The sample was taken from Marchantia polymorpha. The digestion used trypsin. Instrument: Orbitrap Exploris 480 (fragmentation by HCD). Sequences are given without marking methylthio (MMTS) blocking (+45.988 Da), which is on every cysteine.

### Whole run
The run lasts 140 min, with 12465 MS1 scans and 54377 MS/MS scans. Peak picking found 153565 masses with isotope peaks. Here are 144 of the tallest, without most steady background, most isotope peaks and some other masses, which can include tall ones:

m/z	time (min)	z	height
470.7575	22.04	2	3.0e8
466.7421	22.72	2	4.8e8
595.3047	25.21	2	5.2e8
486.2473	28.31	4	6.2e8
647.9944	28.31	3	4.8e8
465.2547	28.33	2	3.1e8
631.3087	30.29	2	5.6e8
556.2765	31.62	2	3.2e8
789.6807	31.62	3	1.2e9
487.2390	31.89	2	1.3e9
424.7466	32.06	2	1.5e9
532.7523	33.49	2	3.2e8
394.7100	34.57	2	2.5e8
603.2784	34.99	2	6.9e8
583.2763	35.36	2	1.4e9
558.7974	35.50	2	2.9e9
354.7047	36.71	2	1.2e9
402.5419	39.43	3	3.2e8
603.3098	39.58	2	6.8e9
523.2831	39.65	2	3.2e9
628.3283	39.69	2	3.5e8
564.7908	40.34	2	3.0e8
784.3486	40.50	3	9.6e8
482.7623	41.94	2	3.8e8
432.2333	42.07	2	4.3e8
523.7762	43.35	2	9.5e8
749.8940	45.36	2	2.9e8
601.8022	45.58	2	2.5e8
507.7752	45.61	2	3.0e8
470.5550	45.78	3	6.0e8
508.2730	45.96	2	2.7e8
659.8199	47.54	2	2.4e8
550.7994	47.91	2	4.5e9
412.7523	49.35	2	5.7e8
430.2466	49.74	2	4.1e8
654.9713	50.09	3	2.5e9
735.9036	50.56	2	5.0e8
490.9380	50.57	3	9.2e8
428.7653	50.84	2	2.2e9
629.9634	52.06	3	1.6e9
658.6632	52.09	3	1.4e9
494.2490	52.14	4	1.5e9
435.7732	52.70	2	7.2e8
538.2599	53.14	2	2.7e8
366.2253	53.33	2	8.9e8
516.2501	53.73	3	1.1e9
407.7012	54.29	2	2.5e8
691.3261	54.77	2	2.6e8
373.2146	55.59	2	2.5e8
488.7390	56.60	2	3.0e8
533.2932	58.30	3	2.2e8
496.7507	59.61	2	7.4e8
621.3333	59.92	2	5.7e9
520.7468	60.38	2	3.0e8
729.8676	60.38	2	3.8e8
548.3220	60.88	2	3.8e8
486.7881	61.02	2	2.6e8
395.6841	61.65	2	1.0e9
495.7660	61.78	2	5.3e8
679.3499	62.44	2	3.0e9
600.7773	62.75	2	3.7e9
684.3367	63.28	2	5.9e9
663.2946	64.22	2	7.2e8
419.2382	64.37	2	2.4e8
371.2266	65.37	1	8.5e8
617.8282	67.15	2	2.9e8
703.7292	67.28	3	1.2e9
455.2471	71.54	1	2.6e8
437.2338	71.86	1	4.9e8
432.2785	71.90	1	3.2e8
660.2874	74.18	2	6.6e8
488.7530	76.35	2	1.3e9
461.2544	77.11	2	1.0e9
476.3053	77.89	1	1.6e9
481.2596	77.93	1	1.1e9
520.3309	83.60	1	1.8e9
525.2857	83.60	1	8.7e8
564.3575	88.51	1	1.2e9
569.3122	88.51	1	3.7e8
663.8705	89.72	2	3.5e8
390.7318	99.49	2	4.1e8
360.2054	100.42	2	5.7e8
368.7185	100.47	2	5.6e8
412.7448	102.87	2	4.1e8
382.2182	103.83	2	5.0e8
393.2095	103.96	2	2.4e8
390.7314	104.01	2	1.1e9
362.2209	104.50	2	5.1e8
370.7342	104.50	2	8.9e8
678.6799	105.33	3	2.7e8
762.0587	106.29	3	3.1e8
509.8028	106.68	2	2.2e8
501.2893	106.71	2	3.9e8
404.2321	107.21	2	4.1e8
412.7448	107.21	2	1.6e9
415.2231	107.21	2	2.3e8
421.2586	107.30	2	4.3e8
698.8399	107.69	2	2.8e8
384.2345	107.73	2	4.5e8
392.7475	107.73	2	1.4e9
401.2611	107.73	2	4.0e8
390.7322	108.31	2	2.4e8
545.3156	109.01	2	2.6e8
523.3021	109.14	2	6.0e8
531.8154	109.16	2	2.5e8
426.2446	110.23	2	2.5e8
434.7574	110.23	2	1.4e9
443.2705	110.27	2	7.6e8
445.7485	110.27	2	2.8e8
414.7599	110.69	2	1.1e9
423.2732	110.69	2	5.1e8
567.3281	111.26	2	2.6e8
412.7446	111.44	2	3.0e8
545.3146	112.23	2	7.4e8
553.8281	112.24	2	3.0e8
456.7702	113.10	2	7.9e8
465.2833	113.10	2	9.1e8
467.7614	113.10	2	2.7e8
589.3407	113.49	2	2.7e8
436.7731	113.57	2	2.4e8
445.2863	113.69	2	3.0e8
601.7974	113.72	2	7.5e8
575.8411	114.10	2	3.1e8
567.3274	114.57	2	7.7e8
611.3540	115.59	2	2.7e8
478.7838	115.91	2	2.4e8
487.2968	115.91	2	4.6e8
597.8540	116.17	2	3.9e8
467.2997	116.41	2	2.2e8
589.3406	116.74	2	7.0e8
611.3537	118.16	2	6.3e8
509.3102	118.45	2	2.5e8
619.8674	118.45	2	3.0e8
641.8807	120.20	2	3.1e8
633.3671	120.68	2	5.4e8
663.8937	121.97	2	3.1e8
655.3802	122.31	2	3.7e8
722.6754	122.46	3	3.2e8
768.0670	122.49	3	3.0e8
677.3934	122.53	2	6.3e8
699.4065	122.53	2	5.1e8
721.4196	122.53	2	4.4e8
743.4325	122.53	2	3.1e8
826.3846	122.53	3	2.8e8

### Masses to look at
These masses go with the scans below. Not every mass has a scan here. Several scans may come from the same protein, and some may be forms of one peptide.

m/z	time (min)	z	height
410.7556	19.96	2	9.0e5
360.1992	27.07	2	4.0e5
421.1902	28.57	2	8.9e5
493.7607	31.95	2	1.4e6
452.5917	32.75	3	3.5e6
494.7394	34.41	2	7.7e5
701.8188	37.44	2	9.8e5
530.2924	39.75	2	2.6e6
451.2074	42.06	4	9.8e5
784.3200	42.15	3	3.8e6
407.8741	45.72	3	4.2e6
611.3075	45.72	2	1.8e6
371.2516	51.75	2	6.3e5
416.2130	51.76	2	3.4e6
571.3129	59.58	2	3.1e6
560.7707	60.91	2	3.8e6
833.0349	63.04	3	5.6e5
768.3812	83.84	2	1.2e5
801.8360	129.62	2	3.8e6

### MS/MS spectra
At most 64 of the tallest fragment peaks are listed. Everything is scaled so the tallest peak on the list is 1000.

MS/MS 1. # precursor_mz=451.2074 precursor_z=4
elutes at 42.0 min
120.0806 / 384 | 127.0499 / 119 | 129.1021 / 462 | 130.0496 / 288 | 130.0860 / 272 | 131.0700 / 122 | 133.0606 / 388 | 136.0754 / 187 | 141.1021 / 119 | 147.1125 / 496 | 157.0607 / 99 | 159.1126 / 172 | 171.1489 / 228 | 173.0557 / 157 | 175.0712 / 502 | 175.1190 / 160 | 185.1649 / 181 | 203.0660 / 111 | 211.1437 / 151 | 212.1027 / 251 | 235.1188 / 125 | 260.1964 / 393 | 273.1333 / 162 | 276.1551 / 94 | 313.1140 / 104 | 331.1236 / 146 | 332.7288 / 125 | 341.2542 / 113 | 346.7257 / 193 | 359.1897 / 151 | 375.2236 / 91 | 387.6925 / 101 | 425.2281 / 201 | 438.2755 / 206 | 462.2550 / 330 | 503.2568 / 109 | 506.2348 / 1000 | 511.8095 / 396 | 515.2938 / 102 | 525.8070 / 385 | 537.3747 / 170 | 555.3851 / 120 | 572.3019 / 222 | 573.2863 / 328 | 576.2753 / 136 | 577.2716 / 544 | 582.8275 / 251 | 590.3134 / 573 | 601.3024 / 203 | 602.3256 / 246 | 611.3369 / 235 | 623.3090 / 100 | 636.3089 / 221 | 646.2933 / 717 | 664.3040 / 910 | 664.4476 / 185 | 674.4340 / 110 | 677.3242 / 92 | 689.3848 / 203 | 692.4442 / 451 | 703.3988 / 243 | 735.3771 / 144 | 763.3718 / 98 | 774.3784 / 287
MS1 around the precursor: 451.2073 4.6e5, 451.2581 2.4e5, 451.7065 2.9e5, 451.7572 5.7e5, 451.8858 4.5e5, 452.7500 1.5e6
First choice: DSGSNPHGYLPTHYEK, probability 0.90
Annotated peaks:
129.1021	y1-H2O
130.0860	y1-NH3
136.0754	imm. Y
147.1125	y1
175.0712	a2
203.0660	b2
276.1551	y2
387.6925	y6 2+
576.2753	y4
677.3242	y5
774.3784	y6
Probably co-isolated: RFSDASVQSDIK (3+, m/z 451.56): y2 260.1964, y3 375.2236, y4 462.2550, b4 506.2348, b5 577.2716, y5 590.3134, b6 664.3040, y6 689.3848, b7 763.3718

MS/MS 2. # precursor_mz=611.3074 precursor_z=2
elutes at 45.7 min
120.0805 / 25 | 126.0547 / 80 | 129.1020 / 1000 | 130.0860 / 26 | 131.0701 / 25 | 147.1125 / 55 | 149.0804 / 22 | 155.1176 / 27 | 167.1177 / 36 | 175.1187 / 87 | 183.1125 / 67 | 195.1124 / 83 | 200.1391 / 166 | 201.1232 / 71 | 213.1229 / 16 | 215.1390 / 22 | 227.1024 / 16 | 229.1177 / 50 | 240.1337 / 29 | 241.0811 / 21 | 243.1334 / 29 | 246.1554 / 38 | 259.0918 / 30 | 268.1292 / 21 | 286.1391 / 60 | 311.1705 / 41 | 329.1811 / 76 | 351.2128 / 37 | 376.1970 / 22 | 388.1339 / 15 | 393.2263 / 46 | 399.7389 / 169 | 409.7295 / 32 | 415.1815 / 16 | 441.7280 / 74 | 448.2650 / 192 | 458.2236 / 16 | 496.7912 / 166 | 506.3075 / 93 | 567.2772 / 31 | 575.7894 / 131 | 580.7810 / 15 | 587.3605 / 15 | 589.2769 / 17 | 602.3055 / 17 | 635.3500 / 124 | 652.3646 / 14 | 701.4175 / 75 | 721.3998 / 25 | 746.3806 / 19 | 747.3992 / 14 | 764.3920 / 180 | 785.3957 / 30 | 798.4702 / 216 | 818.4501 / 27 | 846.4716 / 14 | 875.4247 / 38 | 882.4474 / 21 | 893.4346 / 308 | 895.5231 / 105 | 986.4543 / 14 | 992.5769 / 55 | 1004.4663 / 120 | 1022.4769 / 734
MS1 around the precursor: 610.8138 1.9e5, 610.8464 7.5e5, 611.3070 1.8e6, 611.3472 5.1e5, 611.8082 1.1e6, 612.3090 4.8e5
First choice: AKEEEELFAR, probability 0.99
Annotated peaks:
120.0805	imm. F
175.1187	y1
183.1125	b2-NH3
200.1391	b2
215.1390	int EL-CO
241.0811	int EE-H2O
243.1334	int EL
246.1554	y2
259.0918	int EE
311.1705	b3-H2O
329.1811	b3
376.1970	y3-NH3
388.1339	int EEE
393.2263	y3
458.2236	b4
506.3075	y4
567.2772	y9-NH3 2+
575.7894	y9 2+
602.3055	precursor-H2O 2+
635.3500	y5
746.3806	y6-H2O
764.3920	y6
875.4247	y7-H2O
893.4346	y7
1004.4663	y8-H2O
1022.4769	y8
Probably co-isolated: VEPPPPAVSTVK (2+, m/z 610.85): y1 147.1125, b2 229.1177, y7 701.4175, y8 798.4702, y9 895.5231, y10 992.5769

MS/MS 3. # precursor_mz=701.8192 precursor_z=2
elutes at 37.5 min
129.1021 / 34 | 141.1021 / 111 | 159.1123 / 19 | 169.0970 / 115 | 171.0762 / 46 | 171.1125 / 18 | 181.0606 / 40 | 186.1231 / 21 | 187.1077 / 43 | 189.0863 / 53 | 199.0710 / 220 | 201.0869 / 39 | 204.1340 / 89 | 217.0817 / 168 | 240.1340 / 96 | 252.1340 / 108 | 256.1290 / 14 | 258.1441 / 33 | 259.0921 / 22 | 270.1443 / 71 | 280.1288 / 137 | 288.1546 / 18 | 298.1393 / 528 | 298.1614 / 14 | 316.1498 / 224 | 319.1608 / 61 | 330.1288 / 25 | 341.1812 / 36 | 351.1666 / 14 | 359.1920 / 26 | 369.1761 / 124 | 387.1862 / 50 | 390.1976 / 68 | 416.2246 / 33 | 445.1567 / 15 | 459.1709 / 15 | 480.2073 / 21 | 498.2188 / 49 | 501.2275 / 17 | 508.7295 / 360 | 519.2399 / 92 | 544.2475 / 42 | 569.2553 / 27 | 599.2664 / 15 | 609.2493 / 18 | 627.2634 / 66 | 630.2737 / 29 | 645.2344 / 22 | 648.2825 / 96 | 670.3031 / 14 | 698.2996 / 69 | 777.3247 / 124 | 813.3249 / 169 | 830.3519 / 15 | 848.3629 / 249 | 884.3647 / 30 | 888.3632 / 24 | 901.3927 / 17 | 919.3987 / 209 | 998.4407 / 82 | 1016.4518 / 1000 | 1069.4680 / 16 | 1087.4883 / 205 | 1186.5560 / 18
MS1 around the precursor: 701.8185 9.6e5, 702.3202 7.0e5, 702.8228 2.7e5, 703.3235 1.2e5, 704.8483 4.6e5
First choice: ESVAPAAEEEADGK, probability 0.99
Annotated peaks:
129.1021	y1-H2O
141.1021	int AP-CO
169.0970	int AP
171.1125	int VA
186.1231	y2-H2O
187.1077	y2-NH3
189.0863	a2
199.0710	b2-H2O
201.0869	int AE
204.1340	y2
217.0817	b2
240.1340	int APA
258.1441	int SVA
259.0921	int EE
288.1546	a3
298.1393	b3-H2O
316.1498	b3
319.1608	y3
330.1288	int AEE
359.1920	a4
369.1761	b4-H2O
387.1862	b4
390.1976	y4
445.1567	int EEAD
459.1709	int AEEE
498.2188	int PAAEE
501.2275	y5-H2O
508.7295	y10 2+
519.2399	y5
544.2475	y11 2+
627.2634	int PAAEEE
630.2737	y6-H2O
648.2825	y6
777.3247	y7
830.3519	y8-H2O
848.3629	y8
901.3927	y9-H2O
919.3987	y9
998.4407	y10-H2O
1016.4518	y10
1069.4680	y11-H2O
1087.4883	y11
1186.5560	y12

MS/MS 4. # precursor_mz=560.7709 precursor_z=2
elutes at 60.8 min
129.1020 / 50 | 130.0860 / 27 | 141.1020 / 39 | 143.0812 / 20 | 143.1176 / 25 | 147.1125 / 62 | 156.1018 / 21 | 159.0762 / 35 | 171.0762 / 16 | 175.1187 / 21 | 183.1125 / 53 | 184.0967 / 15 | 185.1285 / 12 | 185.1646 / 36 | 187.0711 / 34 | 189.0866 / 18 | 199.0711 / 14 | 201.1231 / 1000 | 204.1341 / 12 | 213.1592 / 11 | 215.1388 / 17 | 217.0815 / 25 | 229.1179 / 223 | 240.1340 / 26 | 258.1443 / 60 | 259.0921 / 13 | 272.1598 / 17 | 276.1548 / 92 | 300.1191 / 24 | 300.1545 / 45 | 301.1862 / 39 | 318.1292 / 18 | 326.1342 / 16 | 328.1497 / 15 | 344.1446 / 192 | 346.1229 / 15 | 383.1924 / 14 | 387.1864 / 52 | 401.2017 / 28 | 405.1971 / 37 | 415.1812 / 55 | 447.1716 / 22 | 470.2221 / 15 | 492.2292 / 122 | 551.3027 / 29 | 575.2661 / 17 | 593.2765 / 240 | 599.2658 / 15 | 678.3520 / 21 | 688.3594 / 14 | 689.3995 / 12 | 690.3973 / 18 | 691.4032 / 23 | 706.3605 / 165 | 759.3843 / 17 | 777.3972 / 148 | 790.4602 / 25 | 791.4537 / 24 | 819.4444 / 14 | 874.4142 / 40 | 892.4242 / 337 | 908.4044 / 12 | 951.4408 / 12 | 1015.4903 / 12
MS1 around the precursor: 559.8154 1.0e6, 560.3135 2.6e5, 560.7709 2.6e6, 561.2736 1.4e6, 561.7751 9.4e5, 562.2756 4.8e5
First choice: DLDALTSEEK, probability 0.99
Annotated peaks:
129.1020	y1-H2O
130.0860	y1-NH3
147.1125	y1
159.0762	int DA-CO
171.0762	int TS-H2O
185.1285	int AL
187.0711	int DA
189.0866	int TS
199.0711	int SE-H2O
201.1231	a2
215.1388	int LT
217.0815	int SE
229.1179	b2
258.1443	y2-H2O
259.0921	int EE
276.1548	y2
300.1191	int TSE-H2O
300.1545	int LDA
318.1292	int TSE
326.1342	b3-H2O
344.1446	b3
346.1229	int SEE
387.1864	y3-H2O
401.2017	int DALT
405.1971	y3
415.1812	b4
447.1716	int TSEE
492.2292	y4
575.2661	y5-H2O
593.2765	y5
706.3605	y6
759.3843	y7-H2O
777.3972	y7
874.4142	y8-H2O
892.4242	y8

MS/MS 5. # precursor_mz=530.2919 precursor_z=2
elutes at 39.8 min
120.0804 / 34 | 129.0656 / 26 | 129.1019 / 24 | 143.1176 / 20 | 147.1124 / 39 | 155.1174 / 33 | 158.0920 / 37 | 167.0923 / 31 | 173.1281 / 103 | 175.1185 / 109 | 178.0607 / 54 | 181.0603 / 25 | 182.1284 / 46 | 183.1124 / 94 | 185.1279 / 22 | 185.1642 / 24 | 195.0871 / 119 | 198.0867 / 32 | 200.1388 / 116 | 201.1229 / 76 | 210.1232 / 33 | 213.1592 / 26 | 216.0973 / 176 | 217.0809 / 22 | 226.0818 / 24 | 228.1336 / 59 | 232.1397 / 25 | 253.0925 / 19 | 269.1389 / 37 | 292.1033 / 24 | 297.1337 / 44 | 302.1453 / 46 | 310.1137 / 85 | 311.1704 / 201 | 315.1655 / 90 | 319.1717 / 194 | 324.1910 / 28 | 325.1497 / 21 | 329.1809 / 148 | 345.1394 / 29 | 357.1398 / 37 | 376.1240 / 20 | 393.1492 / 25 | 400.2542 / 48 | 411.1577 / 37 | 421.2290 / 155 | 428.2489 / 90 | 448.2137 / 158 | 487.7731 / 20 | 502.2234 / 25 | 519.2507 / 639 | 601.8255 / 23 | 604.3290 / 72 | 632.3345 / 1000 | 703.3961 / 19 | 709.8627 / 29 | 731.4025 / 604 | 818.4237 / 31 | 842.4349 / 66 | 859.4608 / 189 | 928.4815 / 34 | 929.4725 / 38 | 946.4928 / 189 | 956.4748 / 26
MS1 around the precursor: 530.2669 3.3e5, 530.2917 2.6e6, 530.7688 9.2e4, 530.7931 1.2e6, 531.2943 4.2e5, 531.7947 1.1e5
First choice: LSQVIAESGR, probability 0.99
Annotated peaks:
158.0920	y1-NH3
173.1281	a2
175.1185	y1
183.1124	b2-H2O
185.1279	int IA
185.1642	int VI-CO
198.0867	int SQ-H2O
200.1388	int QV-CO
201.1229	b2
213.1592	int VI
216.0973	int SQ
217.0809	int ES
228.1336	int QV
232.1397	y2
302.1453	y3-NH3
311.1704	b3-H2O
315.1655	int SQV
319.1717	y3
329.1809	b3
345.1394	int AESG
400.2542	a4
421.2290	y8-H2O 2+
428.2489	b4
448.2137	y4
502.2234	y5-NH3
519.2507	y5
632.3345	y6
731.4025	y7
842.4349	y8-NH3
859.4608	y8
928.4815	y9-H2O
929.4725	y9-NH3
946.4928	y9

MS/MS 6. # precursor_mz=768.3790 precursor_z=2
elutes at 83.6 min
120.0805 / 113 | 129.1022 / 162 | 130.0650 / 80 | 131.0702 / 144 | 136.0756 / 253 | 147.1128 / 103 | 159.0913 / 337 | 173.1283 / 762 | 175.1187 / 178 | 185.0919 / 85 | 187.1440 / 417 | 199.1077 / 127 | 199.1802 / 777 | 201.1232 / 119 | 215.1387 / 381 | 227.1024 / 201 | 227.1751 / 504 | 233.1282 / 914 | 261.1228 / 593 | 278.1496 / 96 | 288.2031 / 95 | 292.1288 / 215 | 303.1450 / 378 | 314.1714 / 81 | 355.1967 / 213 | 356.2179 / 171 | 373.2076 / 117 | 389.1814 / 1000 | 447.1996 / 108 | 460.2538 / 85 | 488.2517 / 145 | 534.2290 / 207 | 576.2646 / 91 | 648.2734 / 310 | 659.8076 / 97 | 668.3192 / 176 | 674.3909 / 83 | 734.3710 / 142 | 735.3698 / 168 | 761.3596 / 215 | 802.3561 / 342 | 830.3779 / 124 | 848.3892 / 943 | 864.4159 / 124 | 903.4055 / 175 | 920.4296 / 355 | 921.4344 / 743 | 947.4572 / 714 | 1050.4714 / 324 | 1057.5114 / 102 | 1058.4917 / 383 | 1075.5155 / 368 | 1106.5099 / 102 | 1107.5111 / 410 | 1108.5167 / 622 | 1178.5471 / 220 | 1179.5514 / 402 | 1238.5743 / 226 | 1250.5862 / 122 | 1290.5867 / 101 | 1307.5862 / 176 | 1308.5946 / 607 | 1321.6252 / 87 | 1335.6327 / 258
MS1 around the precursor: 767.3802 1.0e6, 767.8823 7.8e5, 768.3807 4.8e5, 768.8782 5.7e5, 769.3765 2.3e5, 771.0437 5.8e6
First choice: no reliable match

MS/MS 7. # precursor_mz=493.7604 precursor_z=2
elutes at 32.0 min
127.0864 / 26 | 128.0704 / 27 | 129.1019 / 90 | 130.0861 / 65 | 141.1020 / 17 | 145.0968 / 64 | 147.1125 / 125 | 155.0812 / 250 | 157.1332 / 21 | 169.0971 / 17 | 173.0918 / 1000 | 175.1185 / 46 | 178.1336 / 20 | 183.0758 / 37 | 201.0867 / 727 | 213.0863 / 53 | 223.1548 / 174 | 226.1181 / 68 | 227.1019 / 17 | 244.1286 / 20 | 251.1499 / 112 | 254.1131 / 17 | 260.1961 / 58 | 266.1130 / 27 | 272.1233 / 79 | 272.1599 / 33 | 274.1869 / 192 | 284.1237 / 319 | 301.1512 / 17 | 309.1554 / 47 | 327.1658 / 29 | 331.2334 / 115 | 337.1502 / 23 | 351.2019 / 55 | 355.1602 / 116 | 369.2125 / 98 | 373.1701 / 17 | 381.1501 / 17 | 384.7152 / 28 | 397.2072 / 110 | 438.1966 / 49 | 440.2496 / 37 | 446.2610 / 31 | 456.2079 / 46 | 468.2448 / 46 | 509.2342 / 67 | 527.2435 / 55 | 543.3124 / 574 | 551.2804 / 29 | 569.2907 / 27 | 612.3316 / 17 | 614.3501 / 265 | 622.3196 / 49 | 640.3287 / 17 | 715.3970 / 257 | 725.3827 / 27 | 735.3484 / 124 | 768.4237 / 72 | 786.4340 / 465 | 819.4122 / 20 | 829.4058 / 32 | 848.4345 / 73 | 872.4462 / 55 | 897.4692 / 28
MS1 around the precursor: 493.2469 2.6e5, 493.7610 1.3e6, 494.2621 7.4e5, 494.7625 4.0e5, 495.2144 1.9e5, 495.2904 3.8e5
First choice: AEATAPDAIK, probability 0.99
Annotated peaks:
129.1019	y1-H2O
130.0861	y1-NH3
141.1020	int AP-CO
147.1125	y1
169.0971	int AP
173.0918	a2
183.0758	b2-H2O
201.0867	b2
213.0863	int PD
244.1286	a3
254.1131	b3-H2O
260.1961	y2
272.1233	b3
272.1599	y5 2+
284.1237	int APD
331.2334	y3
355.1602	b4-H2O
373.1701	b4
384.7152	y8-H2O 2+
397.2072	int PDAI
446.2610	y4
543.3124	y5
614.3501	y6
715.3970	y7
768.4237	y8-H2O
786.4340	y8
897.4692	y9-H2O

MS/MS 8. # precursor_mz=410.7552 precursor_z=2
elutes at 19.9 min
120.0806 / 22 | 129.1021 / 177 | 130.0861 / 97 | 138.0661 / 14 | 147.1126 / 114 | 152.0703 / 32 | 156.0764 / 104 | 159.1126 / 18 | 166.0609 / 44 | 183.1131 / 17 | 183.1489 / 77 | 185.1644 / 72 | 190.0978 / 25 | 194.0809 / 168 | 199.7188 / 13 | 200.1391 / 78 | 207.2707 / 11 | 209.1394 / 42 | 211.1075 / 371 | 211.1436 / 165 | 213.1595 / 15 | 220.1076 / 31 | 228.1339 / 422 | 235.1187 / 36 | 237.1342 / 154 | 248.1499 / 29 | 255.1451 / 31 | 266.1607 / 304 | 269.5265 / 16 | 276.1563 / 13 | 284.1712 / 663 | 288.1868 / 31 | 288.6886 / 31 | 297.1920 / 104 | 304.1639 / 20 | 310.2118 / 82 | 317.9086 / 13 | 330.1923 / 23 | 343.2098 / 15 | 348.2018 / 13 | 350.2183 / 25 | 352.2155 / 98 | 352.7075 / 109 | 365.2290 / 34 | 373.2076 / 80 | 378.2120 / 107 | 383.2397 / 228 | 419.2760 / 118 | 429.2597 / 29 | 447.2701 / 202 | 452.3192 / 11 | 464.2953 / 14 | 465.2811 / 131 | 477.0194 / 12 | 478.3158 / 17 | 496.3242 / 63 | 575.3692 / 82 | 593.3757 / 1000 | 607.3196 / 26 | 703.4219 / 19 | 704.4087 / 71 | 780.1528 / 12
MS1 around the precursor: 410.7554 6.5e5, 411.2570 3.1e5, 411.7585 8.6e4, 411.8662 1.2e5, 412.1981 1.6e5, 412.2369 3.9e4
First choice: VQPLVHK, probability 0.99
Annotated peaks:
129.1021	y1-H2O
130.0861	y1-NH3
147.1126	y1
183.1489	int PL-CO
185.1644	int LV-CO
200.1391	a2
209.1394	int VH-CO
211.1075	b2-NH3
211.1436	int PL
213.1595	int LV
228.1339	b2
237.1342	int VH
266.1607	y2-H2O
284.1712	y2
297.1920	y5 2+
310.2118	int PLV
350.2183	int LVH
352.7075	y6-NH3 2+
365.2290	y3-H2O
383.2397	y3
447.2701	int PLVH
478.3158	y4-H2O
496.3242	y4
593.3757	y5
704.4087	y6-NH3

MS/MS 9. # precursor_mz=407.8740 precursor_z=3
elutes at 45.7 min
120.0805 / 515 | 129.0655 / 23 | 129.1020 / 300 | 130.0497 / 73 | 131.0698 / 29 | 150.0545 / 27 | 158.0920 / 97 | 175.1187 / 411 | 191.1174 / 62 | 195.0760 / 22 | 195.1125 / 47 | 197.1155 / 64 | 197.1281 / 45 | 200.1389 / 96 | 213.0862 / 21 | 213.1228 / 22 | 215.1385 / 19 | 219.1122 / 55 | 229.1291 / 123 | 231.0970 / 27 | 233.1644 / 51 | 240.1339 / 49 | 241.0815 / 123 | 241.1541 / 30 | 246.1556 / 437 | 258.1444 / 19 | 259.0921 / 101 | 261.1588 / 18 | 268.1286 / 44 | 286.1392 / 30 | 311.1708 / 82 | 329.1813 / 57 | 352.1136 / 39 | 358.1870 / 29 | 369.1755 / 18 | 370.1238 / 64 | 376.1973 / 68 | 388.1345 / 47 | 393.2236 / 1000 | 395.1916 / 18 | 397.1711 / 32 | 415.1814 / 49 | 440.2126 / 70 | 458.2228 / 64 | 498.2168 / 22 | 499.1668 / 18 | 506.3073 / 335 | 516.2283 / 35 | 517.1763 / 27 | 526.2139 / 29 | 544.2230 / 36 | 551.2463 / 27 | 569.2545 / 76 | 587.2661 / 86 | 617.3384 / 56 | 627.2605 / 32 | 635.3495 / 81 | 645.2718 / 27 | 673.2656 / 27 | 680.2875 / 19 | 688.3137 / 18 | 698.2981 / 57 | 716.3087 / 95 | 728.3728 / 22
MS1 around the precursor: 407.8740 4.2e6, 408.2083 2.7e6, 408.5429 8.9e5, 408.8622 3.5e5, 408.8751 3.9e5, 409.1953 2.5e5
The same neutral mass as scan 2, in a different charge state and at about the same time. The peaks in common include that scan's b2, b3, b4, y1, y2, y3, y4 and y5.
First choice: AKEEEELFAR, probability 0.99
Annotated peaks:
120.0805	imm. F
158.0920	y1-NH3
175.1187	y1
191.1174	int FA-CO
197.1155	y3 2+
200.1389	b2
219.1122	int FA
229.1291	y2-NH3
231.0970	int EE-CO
233.1644	int LF-CO
240.1339	int KE-H2O
241.0815	int EE-H2O
246.1556	y2
258.1444	int KE
259.0921	int EE
261.1588	int LF
311.1708	b3-H2O
329.1813	b3
370.1238	int EEE-H2O
376.1973	y3-NH3
388.1345	int EEE
393.2236	y3
440.2126	b4-H2O
458.2228	b4
506.3073	y4
516.2283	int KEEE
517.1763	int EEEE
569.2545	b5-H2O
587.2661	b5
617.3384	y5-H2O
635.3495	y5
688.3137	a6
698.2981	b6-H2O
716.3087	b6

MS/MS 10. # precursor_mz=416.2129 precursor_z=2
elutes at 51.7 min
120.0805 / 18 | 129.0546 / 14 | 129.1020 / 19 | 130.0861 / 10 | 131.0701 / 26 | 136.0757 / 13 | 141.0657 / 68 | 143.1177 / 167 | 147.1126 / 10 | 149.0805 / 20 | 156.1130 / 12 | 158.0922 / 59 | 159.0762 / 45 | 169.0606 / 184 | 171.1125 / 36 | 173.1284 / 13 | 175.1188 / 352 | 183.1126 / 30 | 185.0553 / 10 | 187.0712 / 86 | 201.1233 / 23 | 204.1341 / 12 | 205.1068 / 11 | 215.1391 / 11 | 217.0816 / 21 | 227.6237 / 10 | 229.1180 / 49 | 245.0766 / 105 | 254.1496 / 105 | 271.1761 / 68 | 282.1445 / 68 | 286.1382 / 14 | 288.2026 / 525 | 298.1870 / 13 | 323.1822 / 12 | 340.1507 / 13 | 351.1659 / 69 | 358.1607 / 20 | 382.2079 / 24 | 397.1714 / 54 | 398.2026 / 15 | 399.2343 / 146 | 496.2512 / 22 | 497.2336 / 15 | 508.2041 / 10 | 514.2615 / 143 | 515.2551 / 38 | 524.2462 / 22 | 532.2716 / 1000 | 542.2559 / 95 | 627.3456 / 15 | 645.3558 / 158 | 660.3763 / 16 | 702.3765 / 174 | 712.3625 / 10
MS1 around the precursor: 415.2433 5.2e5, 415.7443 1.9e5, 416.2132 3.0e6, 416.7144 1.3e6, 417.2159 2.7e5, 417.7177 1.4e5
First choice: EGLDELR, probability 0.98
Annotated peaks:
143.1177	int GL-CO
158.0922	y1-NH3
159.0762	a2
169.0606	b2-H2O
171.1125	int GL
175.1188	y1
187.0712	b2
201.1233	int LD-CO
217.0816	int DE-CO
229.1180	int LD
245.0766	int DE
271.1761	y2-NH3
282.1445	b3-H2O
286.1382	int GLD
288.2026	y2
323.1822	y5 2+
340.1507	int LDE-H2O
358.1607	int LDE
397.1714	b4-H2O
399.2343	y3-H2O
514.2615	y4-H2O
532.2716	y4
627.3456	y5-H2O
645.3558	y5
702.3765	y6

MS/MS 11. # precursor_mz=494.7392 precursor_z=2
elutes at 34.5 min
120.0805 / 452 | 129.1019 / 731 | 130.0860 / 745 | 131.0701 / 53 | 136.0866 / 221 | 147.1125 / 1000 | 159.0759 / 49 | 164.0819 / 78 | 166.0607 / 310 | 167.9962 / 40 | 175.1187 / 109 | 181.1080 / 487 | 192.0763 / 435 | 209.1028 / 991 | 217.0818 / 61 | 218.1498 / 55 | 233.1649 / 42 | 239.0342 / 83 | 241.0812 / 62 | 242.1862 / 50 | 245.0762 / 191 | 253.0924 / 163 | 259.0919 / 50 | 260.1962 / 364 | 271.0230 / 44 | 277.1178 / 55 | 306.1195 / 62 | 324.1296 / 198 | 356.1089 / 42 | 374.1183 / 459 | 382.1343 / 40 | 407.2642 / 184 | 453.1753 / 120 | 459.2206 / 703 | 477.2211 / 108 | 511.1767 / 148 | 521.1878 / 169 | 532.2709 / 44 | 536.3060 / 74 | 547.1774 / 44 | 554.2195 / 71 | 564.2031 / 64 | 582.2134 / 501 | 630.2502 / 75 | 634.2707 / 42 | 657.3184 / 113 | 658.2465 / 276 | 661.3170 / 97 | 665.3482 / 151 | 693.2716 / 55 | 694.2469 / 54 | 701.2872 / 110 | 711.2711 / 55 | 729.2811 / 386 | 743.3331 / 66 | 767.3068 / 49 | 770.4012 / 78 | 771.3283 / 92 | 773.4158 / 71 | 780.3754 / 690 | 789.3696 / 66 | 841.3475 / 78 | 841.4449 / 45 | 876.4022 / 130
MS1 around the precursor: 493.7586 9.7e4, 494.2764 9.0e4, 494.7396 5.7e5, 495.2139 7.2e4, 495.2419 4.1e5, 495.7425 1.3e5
First choice: AHDEEFLK, probability 0.99
Annotated peaks:
120.0805	imm. F
129.1019	y1-H2O
130.0860	y1-NH3
147.1125	y1
181.1080	a2
209.1028	b2
217.0818	int DE-CO
241.0812	int EE-H2O
242.1862	y2-H2O
245.0762	int DE
253.0924	int HD
259.0919	int EE
260.1962	y2
277.1178	int EF
306.1195	b3-H2O
324.1296	b3
356.1089	int DEE-H2O
374.1183	int DEE
382.1343	int HDE
407.2642	y3
453.1753	b4
459.2206	y7 2+
511.1767	int HDEE
521.1878	int DEEF
536.3060	y4
554.2195	a5
564.2031	b5-H2O
582.2134	b5
665.3482	y5
701.2872	a6
711.2711	b6-H2O
729.2811	b6
780.3754	y6
Probably co-isolated: LSQEEIDR (2+, m/z 495.25): y1 175.1187, y4 532.2709, y5 661.3170, y6 789.3696, y7 876.4022

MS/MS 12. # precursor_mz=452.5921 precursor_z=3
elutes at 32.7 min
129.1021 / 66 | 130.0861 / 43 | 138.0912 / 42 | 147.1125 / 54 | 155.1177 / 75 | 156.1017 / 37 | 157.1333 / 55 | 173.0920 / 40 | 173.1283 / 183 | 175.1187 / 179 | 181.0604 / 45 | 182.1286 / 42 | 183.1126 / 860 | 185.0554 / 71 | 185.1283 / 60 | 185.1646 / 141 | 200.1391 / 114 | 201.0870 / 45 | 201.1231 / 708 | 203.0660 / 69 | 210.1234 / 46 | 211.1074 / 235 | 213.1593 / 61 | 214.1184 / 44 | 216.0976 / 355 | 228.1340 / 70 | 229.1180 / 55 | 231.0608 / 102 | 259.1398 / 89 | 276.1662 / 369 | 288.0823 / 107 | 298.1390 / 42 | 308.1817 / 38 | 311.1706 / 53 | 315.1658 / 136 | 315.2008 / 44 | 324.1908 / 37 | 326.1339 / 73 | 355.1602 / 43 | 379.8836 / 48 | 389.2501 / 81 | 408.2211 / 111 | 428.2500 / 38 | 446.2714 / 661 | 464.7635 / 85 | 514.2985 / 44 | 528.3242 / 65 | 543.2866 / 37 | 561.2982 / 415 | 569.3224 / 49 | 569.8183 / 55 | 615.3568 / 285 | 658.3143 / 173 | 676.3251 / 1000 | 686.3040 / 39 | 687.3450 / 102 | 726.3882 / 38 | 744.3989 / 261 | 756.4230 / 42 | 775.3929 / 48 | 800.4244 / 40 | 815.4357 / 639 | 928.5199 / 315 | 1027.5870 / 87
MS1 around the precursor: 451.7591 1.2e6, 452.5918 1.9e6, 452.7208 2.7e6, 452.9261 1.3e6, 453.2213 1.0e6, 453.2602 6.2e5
Relative to scan 5, the neutral mass is about 296.19 Da heavier. The peaks in common include that scan's b2 and b4. Shifted by that mass: that scan's y2 to 528.3242 (y5 here), y3 to 615.3568 (y6 here), y4 to 744.3989 (y7 here), y5 to 815.4357 (y8 here), y6 to 928.5199 (y9 here).
First choice: LSQVIAESGRPAK, probability 0.99
Annotated peaks:
129.1021	y1-H2O
130.0861	y1-NH3
147.1125	y1
157.1333	int IA-CO
173.0920	int AE-CO
173.1283	a2
183.1126	b2-H2O
185.1283	int IA
185.1646	int VI-CO
200.1391	y2-H2O
201.0870	int AE
201.1231	b2
213.1593	int VI
216.0976	int SQ
228.1340	int QV
308.1817	y6 2+
311.1706	b3-H2O
315.1658	int SQV
315.2008	y3
408.2211	y8 2+
428.2500	b4
464.7635	y9 2+
514.2985	y10 2+
528.3242	y5
561.2982	b11-NH3 2+
569.3224	y11-H2O 2+
569.8183	b11 2+
615.3568	y6
726.3882	y7-H2O
744.3989	y7
815.4357	y8
928.5199	y9
1027.5870	y10

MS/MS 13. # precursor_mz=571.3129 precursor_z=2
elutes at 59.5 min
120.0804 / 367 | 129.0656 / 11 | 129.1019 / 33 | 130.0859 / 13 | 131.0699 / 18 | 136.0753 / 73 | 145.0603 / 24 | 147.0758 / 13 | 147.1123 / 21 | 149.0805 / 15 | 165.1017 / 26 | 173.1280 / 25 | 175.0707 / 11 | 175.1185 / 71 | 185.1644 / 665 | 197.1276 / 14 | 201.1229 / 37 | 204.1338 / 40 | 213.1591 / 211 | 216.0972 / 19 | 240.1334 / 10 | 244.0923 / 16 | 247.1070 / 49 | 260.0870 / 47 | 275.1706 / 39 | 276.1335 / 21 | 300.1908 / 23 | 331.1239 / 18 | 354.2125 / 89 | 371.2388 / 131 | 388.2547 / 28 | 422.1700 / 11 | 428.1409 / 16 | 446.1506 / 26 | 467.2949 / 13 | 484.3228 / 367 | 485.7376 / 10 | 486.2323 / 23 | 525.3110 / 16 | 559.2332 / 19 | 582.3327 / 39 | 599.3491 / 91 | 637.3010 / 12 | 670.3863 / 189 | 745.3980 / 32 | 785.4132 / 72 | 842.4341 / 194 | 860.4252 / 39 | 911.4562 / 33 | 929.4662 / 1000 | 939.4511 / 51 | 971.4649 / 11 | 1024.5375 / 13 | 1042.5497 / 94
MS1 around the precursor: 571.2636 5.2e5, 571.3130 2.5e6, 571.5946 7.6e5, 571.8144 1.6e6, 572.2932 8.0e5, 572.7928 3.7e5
First choice: VLSGDADLPVR, probability 0.99
Annotated peaks:
145.0603	int SG
173.1280	int LS-CO
175.1185	y1
185.1644	a2
197.1276	int PV
201.1229	int LS
213.1591	b2
244.0923	int GDA
260.0870	int SGD
300.1908	b3
331.1239	int SGDA
354.2125	y3-NH3
371.2388	y3
467.2949	y4-NH3
484.3228	y4
599.3491	y5
670.3863	y6
785.4132	y7
842.4341	y8
911.4562	y9-H2O
929.4662	y9
1024.5375	y10-H2O
1042.5497	y10

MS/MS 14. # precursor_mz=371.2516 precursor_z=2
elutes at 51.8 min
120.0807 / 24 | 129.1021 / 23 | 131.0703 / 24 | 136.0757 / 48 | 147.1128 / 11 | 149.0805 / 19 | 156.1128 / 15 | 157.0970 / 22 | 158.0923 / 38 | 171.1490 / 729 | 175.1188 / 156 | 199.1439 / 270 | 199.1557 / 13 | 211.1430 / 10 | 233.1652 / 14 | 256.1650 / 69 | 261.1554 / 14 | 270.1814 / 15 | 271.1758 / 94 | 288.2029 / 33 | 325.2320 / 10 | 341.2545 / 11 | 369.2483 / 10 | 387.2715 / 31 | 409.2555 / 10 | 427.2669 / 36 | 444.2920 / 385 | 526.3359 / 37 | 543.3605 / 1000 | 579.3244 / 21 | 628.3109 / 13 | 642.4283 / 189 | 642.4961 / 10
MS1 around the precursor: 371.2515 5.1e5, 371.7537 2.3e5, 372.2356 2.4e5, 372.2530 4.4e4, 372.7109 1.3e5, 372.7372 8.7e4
First choice: VVVGVLR, probability 0.99
Annotated peaks:
129.1021	int VG-CO
157.0970	int VG
158.0923	y1-NH3
171.1490	a2
175.1188	y1
199.1439	b2
256.1650	int VVG
270.1814	int GVL
271.1758	y2-NH3
288.2029	y2
369.2483	int VGVL
387.2715	y3
427.2669	y4-NH3
444.2920	y4
526.3359	y5-NH3
543.3605	y5
642.4283	y6

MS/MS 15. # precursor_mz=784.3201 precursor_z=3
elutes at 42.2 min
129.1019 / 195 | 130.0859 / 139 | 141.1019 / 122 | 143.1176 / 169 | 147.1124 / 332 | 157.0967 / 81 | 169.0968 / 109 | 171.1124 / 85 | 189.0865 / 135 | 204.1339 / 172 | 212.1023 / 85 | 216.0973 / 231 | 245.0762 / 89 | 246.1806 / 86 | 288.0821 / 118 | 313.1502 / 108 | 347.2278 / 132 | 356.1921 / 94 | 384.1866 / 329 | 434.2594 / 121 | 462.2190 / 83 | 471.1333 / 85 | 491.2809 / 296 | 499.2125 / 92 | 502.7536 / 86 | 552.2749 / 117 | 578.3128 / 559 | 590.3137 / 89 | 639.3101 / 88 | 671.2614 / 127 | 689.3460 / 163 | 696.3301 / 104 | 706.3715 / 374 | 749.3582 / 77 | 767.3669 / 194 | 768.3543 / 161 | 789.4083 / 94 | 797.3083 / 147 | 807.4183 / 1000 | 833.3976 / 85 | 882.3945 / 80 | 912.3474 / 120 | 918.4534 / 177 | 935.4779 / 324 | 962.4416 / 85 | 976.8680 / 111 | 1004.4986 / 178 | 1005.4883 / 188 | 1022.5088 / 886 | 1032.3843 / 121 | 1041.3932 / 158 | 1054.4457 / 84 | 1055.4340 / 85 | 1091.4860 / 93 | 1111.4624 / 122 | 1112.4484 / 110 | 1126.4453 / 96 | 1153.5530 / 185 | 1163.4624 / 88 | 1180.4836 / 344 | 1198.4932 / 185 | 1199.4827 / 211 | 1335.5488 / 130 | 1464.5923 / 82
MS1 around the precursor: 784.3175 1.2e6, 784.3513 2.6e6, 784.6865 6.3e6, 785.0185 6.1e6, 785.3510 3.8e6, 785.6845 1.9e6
First choice: VGIEEDDEEDEEENEKEEGK, probability 0.99
Annotated peaks:
129.1019	a2
130.0859	y1-NH3
147.1124	y1
157.0967	b2
204.1339	y2
462.2190	y4
590.3137	y5
833.3976	y7
912.3474	y15 2+
962.4416	y8
976.8680	y16 2+
1032.3843	y17-H2O 2+
1041.3932	y17 2+
1091.4860	y9
1126.4453	y19 2+
1335.5488	y11
1464.5923	y12

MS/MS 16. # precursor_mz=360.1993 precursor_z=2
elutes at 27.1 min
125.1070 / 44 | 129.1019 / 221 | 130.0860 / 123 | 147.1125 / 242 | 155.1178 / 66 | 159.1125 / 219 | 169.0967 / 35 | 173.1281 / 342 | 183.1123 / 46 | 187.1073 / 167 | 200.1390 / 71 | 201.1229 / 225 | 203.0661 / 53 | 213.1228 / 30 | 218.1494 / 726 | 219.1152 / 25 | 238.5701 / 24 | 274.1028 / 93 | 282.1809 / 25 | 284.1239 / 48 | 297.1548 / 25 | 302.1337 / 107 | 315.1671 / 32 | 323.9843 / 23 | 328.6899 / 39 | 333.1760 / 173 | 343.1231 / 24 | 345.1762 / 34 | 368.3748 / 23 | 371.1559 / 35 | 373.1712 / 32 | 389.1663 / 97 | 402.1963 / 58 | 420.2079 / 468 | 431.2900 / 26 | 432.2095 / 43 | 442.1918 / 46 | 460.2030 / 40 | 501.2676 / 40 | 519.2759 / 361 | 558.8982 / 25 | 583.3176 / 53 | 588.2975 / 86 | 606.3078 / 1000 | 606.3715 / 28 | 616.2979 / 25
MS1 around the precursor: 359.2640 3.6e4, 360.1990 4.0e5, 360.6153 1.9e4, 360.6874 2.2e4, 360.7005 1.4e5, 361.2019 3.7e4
First choice: LSVSDAK, probability 0.99
Annotated peaks:
129.1019	y1-H2O
130.0860	y1-NH3
147.1125	y1
159.1125	int SV-CO
169.0967	int SV-H2O
173.1281	a2
183.1123	b2-H2O
187.1073	int SV
200.1390	y2-H2O
201.1229	b2
203.0661	int SD
218.1494	y2
274.1028	int SDA
282.1809	b3-H2O
284.1239	int VSD-H2O
302.1337	int VSD
315.1671	y3-H2O
333.1760	y3
373.1712	int VSDA
389.1663	int SVSD
402.1963	y4-H2O
420.2079	y4
501.2676	y5-H2O
519.2759	y5
588.2975	y6-H2O
606.3078	y6

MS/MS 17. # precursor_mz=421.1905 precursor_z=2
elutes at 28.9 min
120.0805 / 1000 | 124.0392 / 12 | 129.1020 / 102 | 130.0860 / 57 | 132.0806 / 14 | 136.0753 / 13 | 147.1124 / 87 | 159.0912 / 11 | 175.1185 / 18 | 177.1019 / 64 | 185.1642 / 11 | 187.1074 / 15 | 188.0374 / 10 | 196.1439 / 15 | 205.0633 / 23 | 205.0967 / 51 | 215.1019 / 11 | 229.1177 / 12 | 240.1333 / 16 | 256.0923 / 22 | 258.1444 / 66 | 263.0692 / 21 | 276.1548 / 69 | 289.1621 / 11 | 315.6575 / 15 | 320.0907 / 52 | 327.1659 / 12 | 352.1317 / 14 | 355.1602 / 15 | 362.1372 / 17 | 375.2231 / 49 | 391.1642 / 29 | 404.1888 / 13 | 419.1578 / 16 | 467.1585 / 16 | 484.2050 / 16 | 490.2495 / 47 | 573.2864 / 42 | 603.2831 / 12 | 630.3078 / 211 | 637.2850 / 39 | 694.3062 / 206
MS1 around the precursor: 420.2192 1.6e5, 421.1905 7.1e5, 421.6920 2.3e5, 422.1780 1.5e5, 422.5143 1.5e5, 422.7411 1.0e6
First choice: FGM(ox)DVEK, probability 0.99
Annotated peaks:
120.0805	imm. F
129.1020	y1-H2O
130.0860	y1-NH3
147.1124	y1
177.1019	a2
187.1074	int DV-CO
205.0633	int GM(ox)
205.0967	b2
215.1019	int DV
229.1177	int VE
258.1444	y2-H2O
263.0692	int M(ox)D
276.1548	y2
320.0907	int GM(ox)D
352.1317	b3
362.1372	int M(ox)DV
375.2231	y3
419.1578	int GM(ox)DV
467.1585	b4
490.2495	y4
573.2864	y5-CH4SO
630.3078	y6-CH4SO
637.2850	y5
694.3062	y6

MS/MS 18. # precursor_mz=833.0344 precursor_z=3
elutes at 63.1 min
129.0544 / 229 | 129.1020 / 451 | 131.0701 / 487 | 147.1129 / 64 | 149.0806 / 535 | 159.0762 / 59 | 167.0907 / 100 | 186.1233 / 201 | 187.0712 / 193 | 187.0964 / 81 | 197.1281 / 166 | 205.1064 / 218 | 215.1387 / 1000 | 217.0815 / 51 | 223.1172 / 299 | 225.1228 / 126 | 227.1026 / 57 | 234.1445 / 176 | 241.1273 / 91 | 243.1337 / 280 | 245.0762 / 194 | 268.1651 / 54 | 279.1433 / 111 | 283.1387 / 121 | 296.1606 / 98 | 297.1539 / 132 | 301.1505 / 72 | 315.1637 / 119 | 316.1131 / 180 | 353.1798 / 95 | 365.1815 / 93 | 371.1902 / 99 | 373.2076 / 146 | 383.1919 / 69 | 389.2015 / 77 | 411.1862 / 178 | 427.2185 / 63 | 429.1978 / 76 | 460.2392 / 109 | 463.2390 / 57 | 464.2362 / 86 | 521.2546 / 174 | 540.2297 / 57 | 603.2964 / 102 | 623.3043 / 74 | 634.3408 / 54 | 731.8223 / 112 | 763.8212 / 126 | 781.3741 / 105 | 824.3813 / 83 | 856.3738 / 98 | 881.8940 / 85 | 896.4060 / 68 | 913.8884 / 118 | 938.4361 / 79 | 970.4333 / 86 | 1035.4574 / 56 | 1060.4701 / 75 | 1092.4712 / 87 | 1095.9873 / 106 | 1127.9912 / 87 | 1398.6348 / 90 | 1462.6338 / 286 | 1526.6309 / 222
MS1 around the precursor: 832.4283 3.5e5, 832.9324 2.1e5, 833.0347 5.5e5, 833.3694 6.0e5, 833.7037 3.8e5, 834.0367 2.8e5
First choice: ELADELDGKPEEM(ox)QDM(ox)LGTESK, probability 0.99
Annotated peaks:
129.1020	y1-H2O
147.1129	y1
215.1387	a2
225.1228	b2-H2O
234.1445	y2
243.1337	b2
296.1606	b3-H2O
301.1505	int DGK
316.1131	int ADE
411.1862	b4-H2O
429.1978	b4
464.2362	y4
521.2546	y5
540.2297	b5-H2O
634.3408	y6
731.8223	y13-CH4SO 2+
763.8212	y13 2+
781.3741	y7
824.3813	y15-CH4SO 2+
856.3738	y15 2+
881.8940	y16-CH4SO 2+
896.4060	y8
913.8884	y16 2+
938.4361	y17-CH4SO 2+
970.4333	y17 2+
1060.4701	y19-CH4SO 2+
1092.4712	y19 2+
1095.9873	y20-CH4SO 2+
1127.9912	y20 2+
1462.6338	y13-CH4SO
1526.6309	y13

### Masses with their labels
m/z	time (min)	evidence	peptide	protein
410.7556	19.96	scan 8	VQPLVHK	Sas10 C-terminal domain-containing protein (A0AAF6BB54)
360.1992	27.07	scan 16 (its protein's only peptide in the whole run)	LSVSDAK	N-acetyltransferase domain-containing protein (A0A176VI34) (rests on one peptide)
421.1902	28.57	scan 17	FGM(ox)DVEK	Sas10 C-terminal domain-containing protein (A0AAF6BB54)
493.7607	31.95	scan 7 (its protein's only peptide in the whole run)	AEATAPDAIK	Uncharacterized protein (A0A176VE23) (rests on one peptide)
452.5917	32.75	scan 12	LSQVIAESGRPAK	Sas10 C-terminal domain-containing protein (A0AAF6BB54)
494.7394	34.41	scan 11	AHDEEFLK	Sas10 C-terminal domain-containing protein (A0AAF6BB54)
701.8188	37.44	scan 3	ESVAPAAEEEADGK	Sas10 C-terminal domain-containing protein (A0AAF6BB54)
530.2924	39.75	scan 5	LSQVIAESGR	Sas10 C-terminal domain-containing protein (A0AAF6BB54)
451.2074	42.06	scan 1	DSGSNPHGYLPTHYEK	MPN domain-containing protein (A0A176VL14)
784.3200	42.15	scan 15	VGIEEDDEEDEEENEKEEGK	Sas10 C-terminal domain-containing protein (A0AAF6BB54)
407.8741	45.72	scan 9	AKEEEELFAR	Sas10 C-terminal domain-containing protein (A0AAF6BB54)
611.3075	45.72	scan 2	AKEEEELFAR	Sas10 C-terminal domain-containing protein (A0AAF6BB54)
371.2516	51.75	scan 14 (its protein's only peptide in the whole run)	VVVGVLR	Probable small nuclear ribonucleoprotein G (A0A176WEN3) (rests on one peptide)
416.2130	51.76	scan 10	EGLDELR	Sas10 C-terminal domain-containing protein (A0AAF6BB54)
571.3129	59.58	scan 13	VLSGDADLPVR	Sas10 C-terminal domain-containing protein (A0AAF6BB54)
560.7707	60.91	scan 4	DLDALTSEEK	Sas10 C-terminal domain-containing protein (A0AAF6BB54)
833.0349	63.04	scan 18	ELADELDGKPEEM(ox)QDM(ox)LGTESK	Sas10 C-terminal domain-containing protein (A0AAF6BB54)
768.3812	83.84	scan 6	not assigned	-
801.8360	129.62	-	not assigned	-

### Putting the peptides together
- Scans 2, 3, 4, 5, 8, 9, 10, 11, 12, 13, 15, 17 and 18: 12 peptides of Sas10 C-terminal domain-containing protein (Mp_4g18120, A0AAF6BB54). These scans cover residues 27-34, 95-114, 206-212, 216-225, 245-251, 254-260, 420-441, 454-463, 520-532, 536-546 and 607-620 of its 692 residues.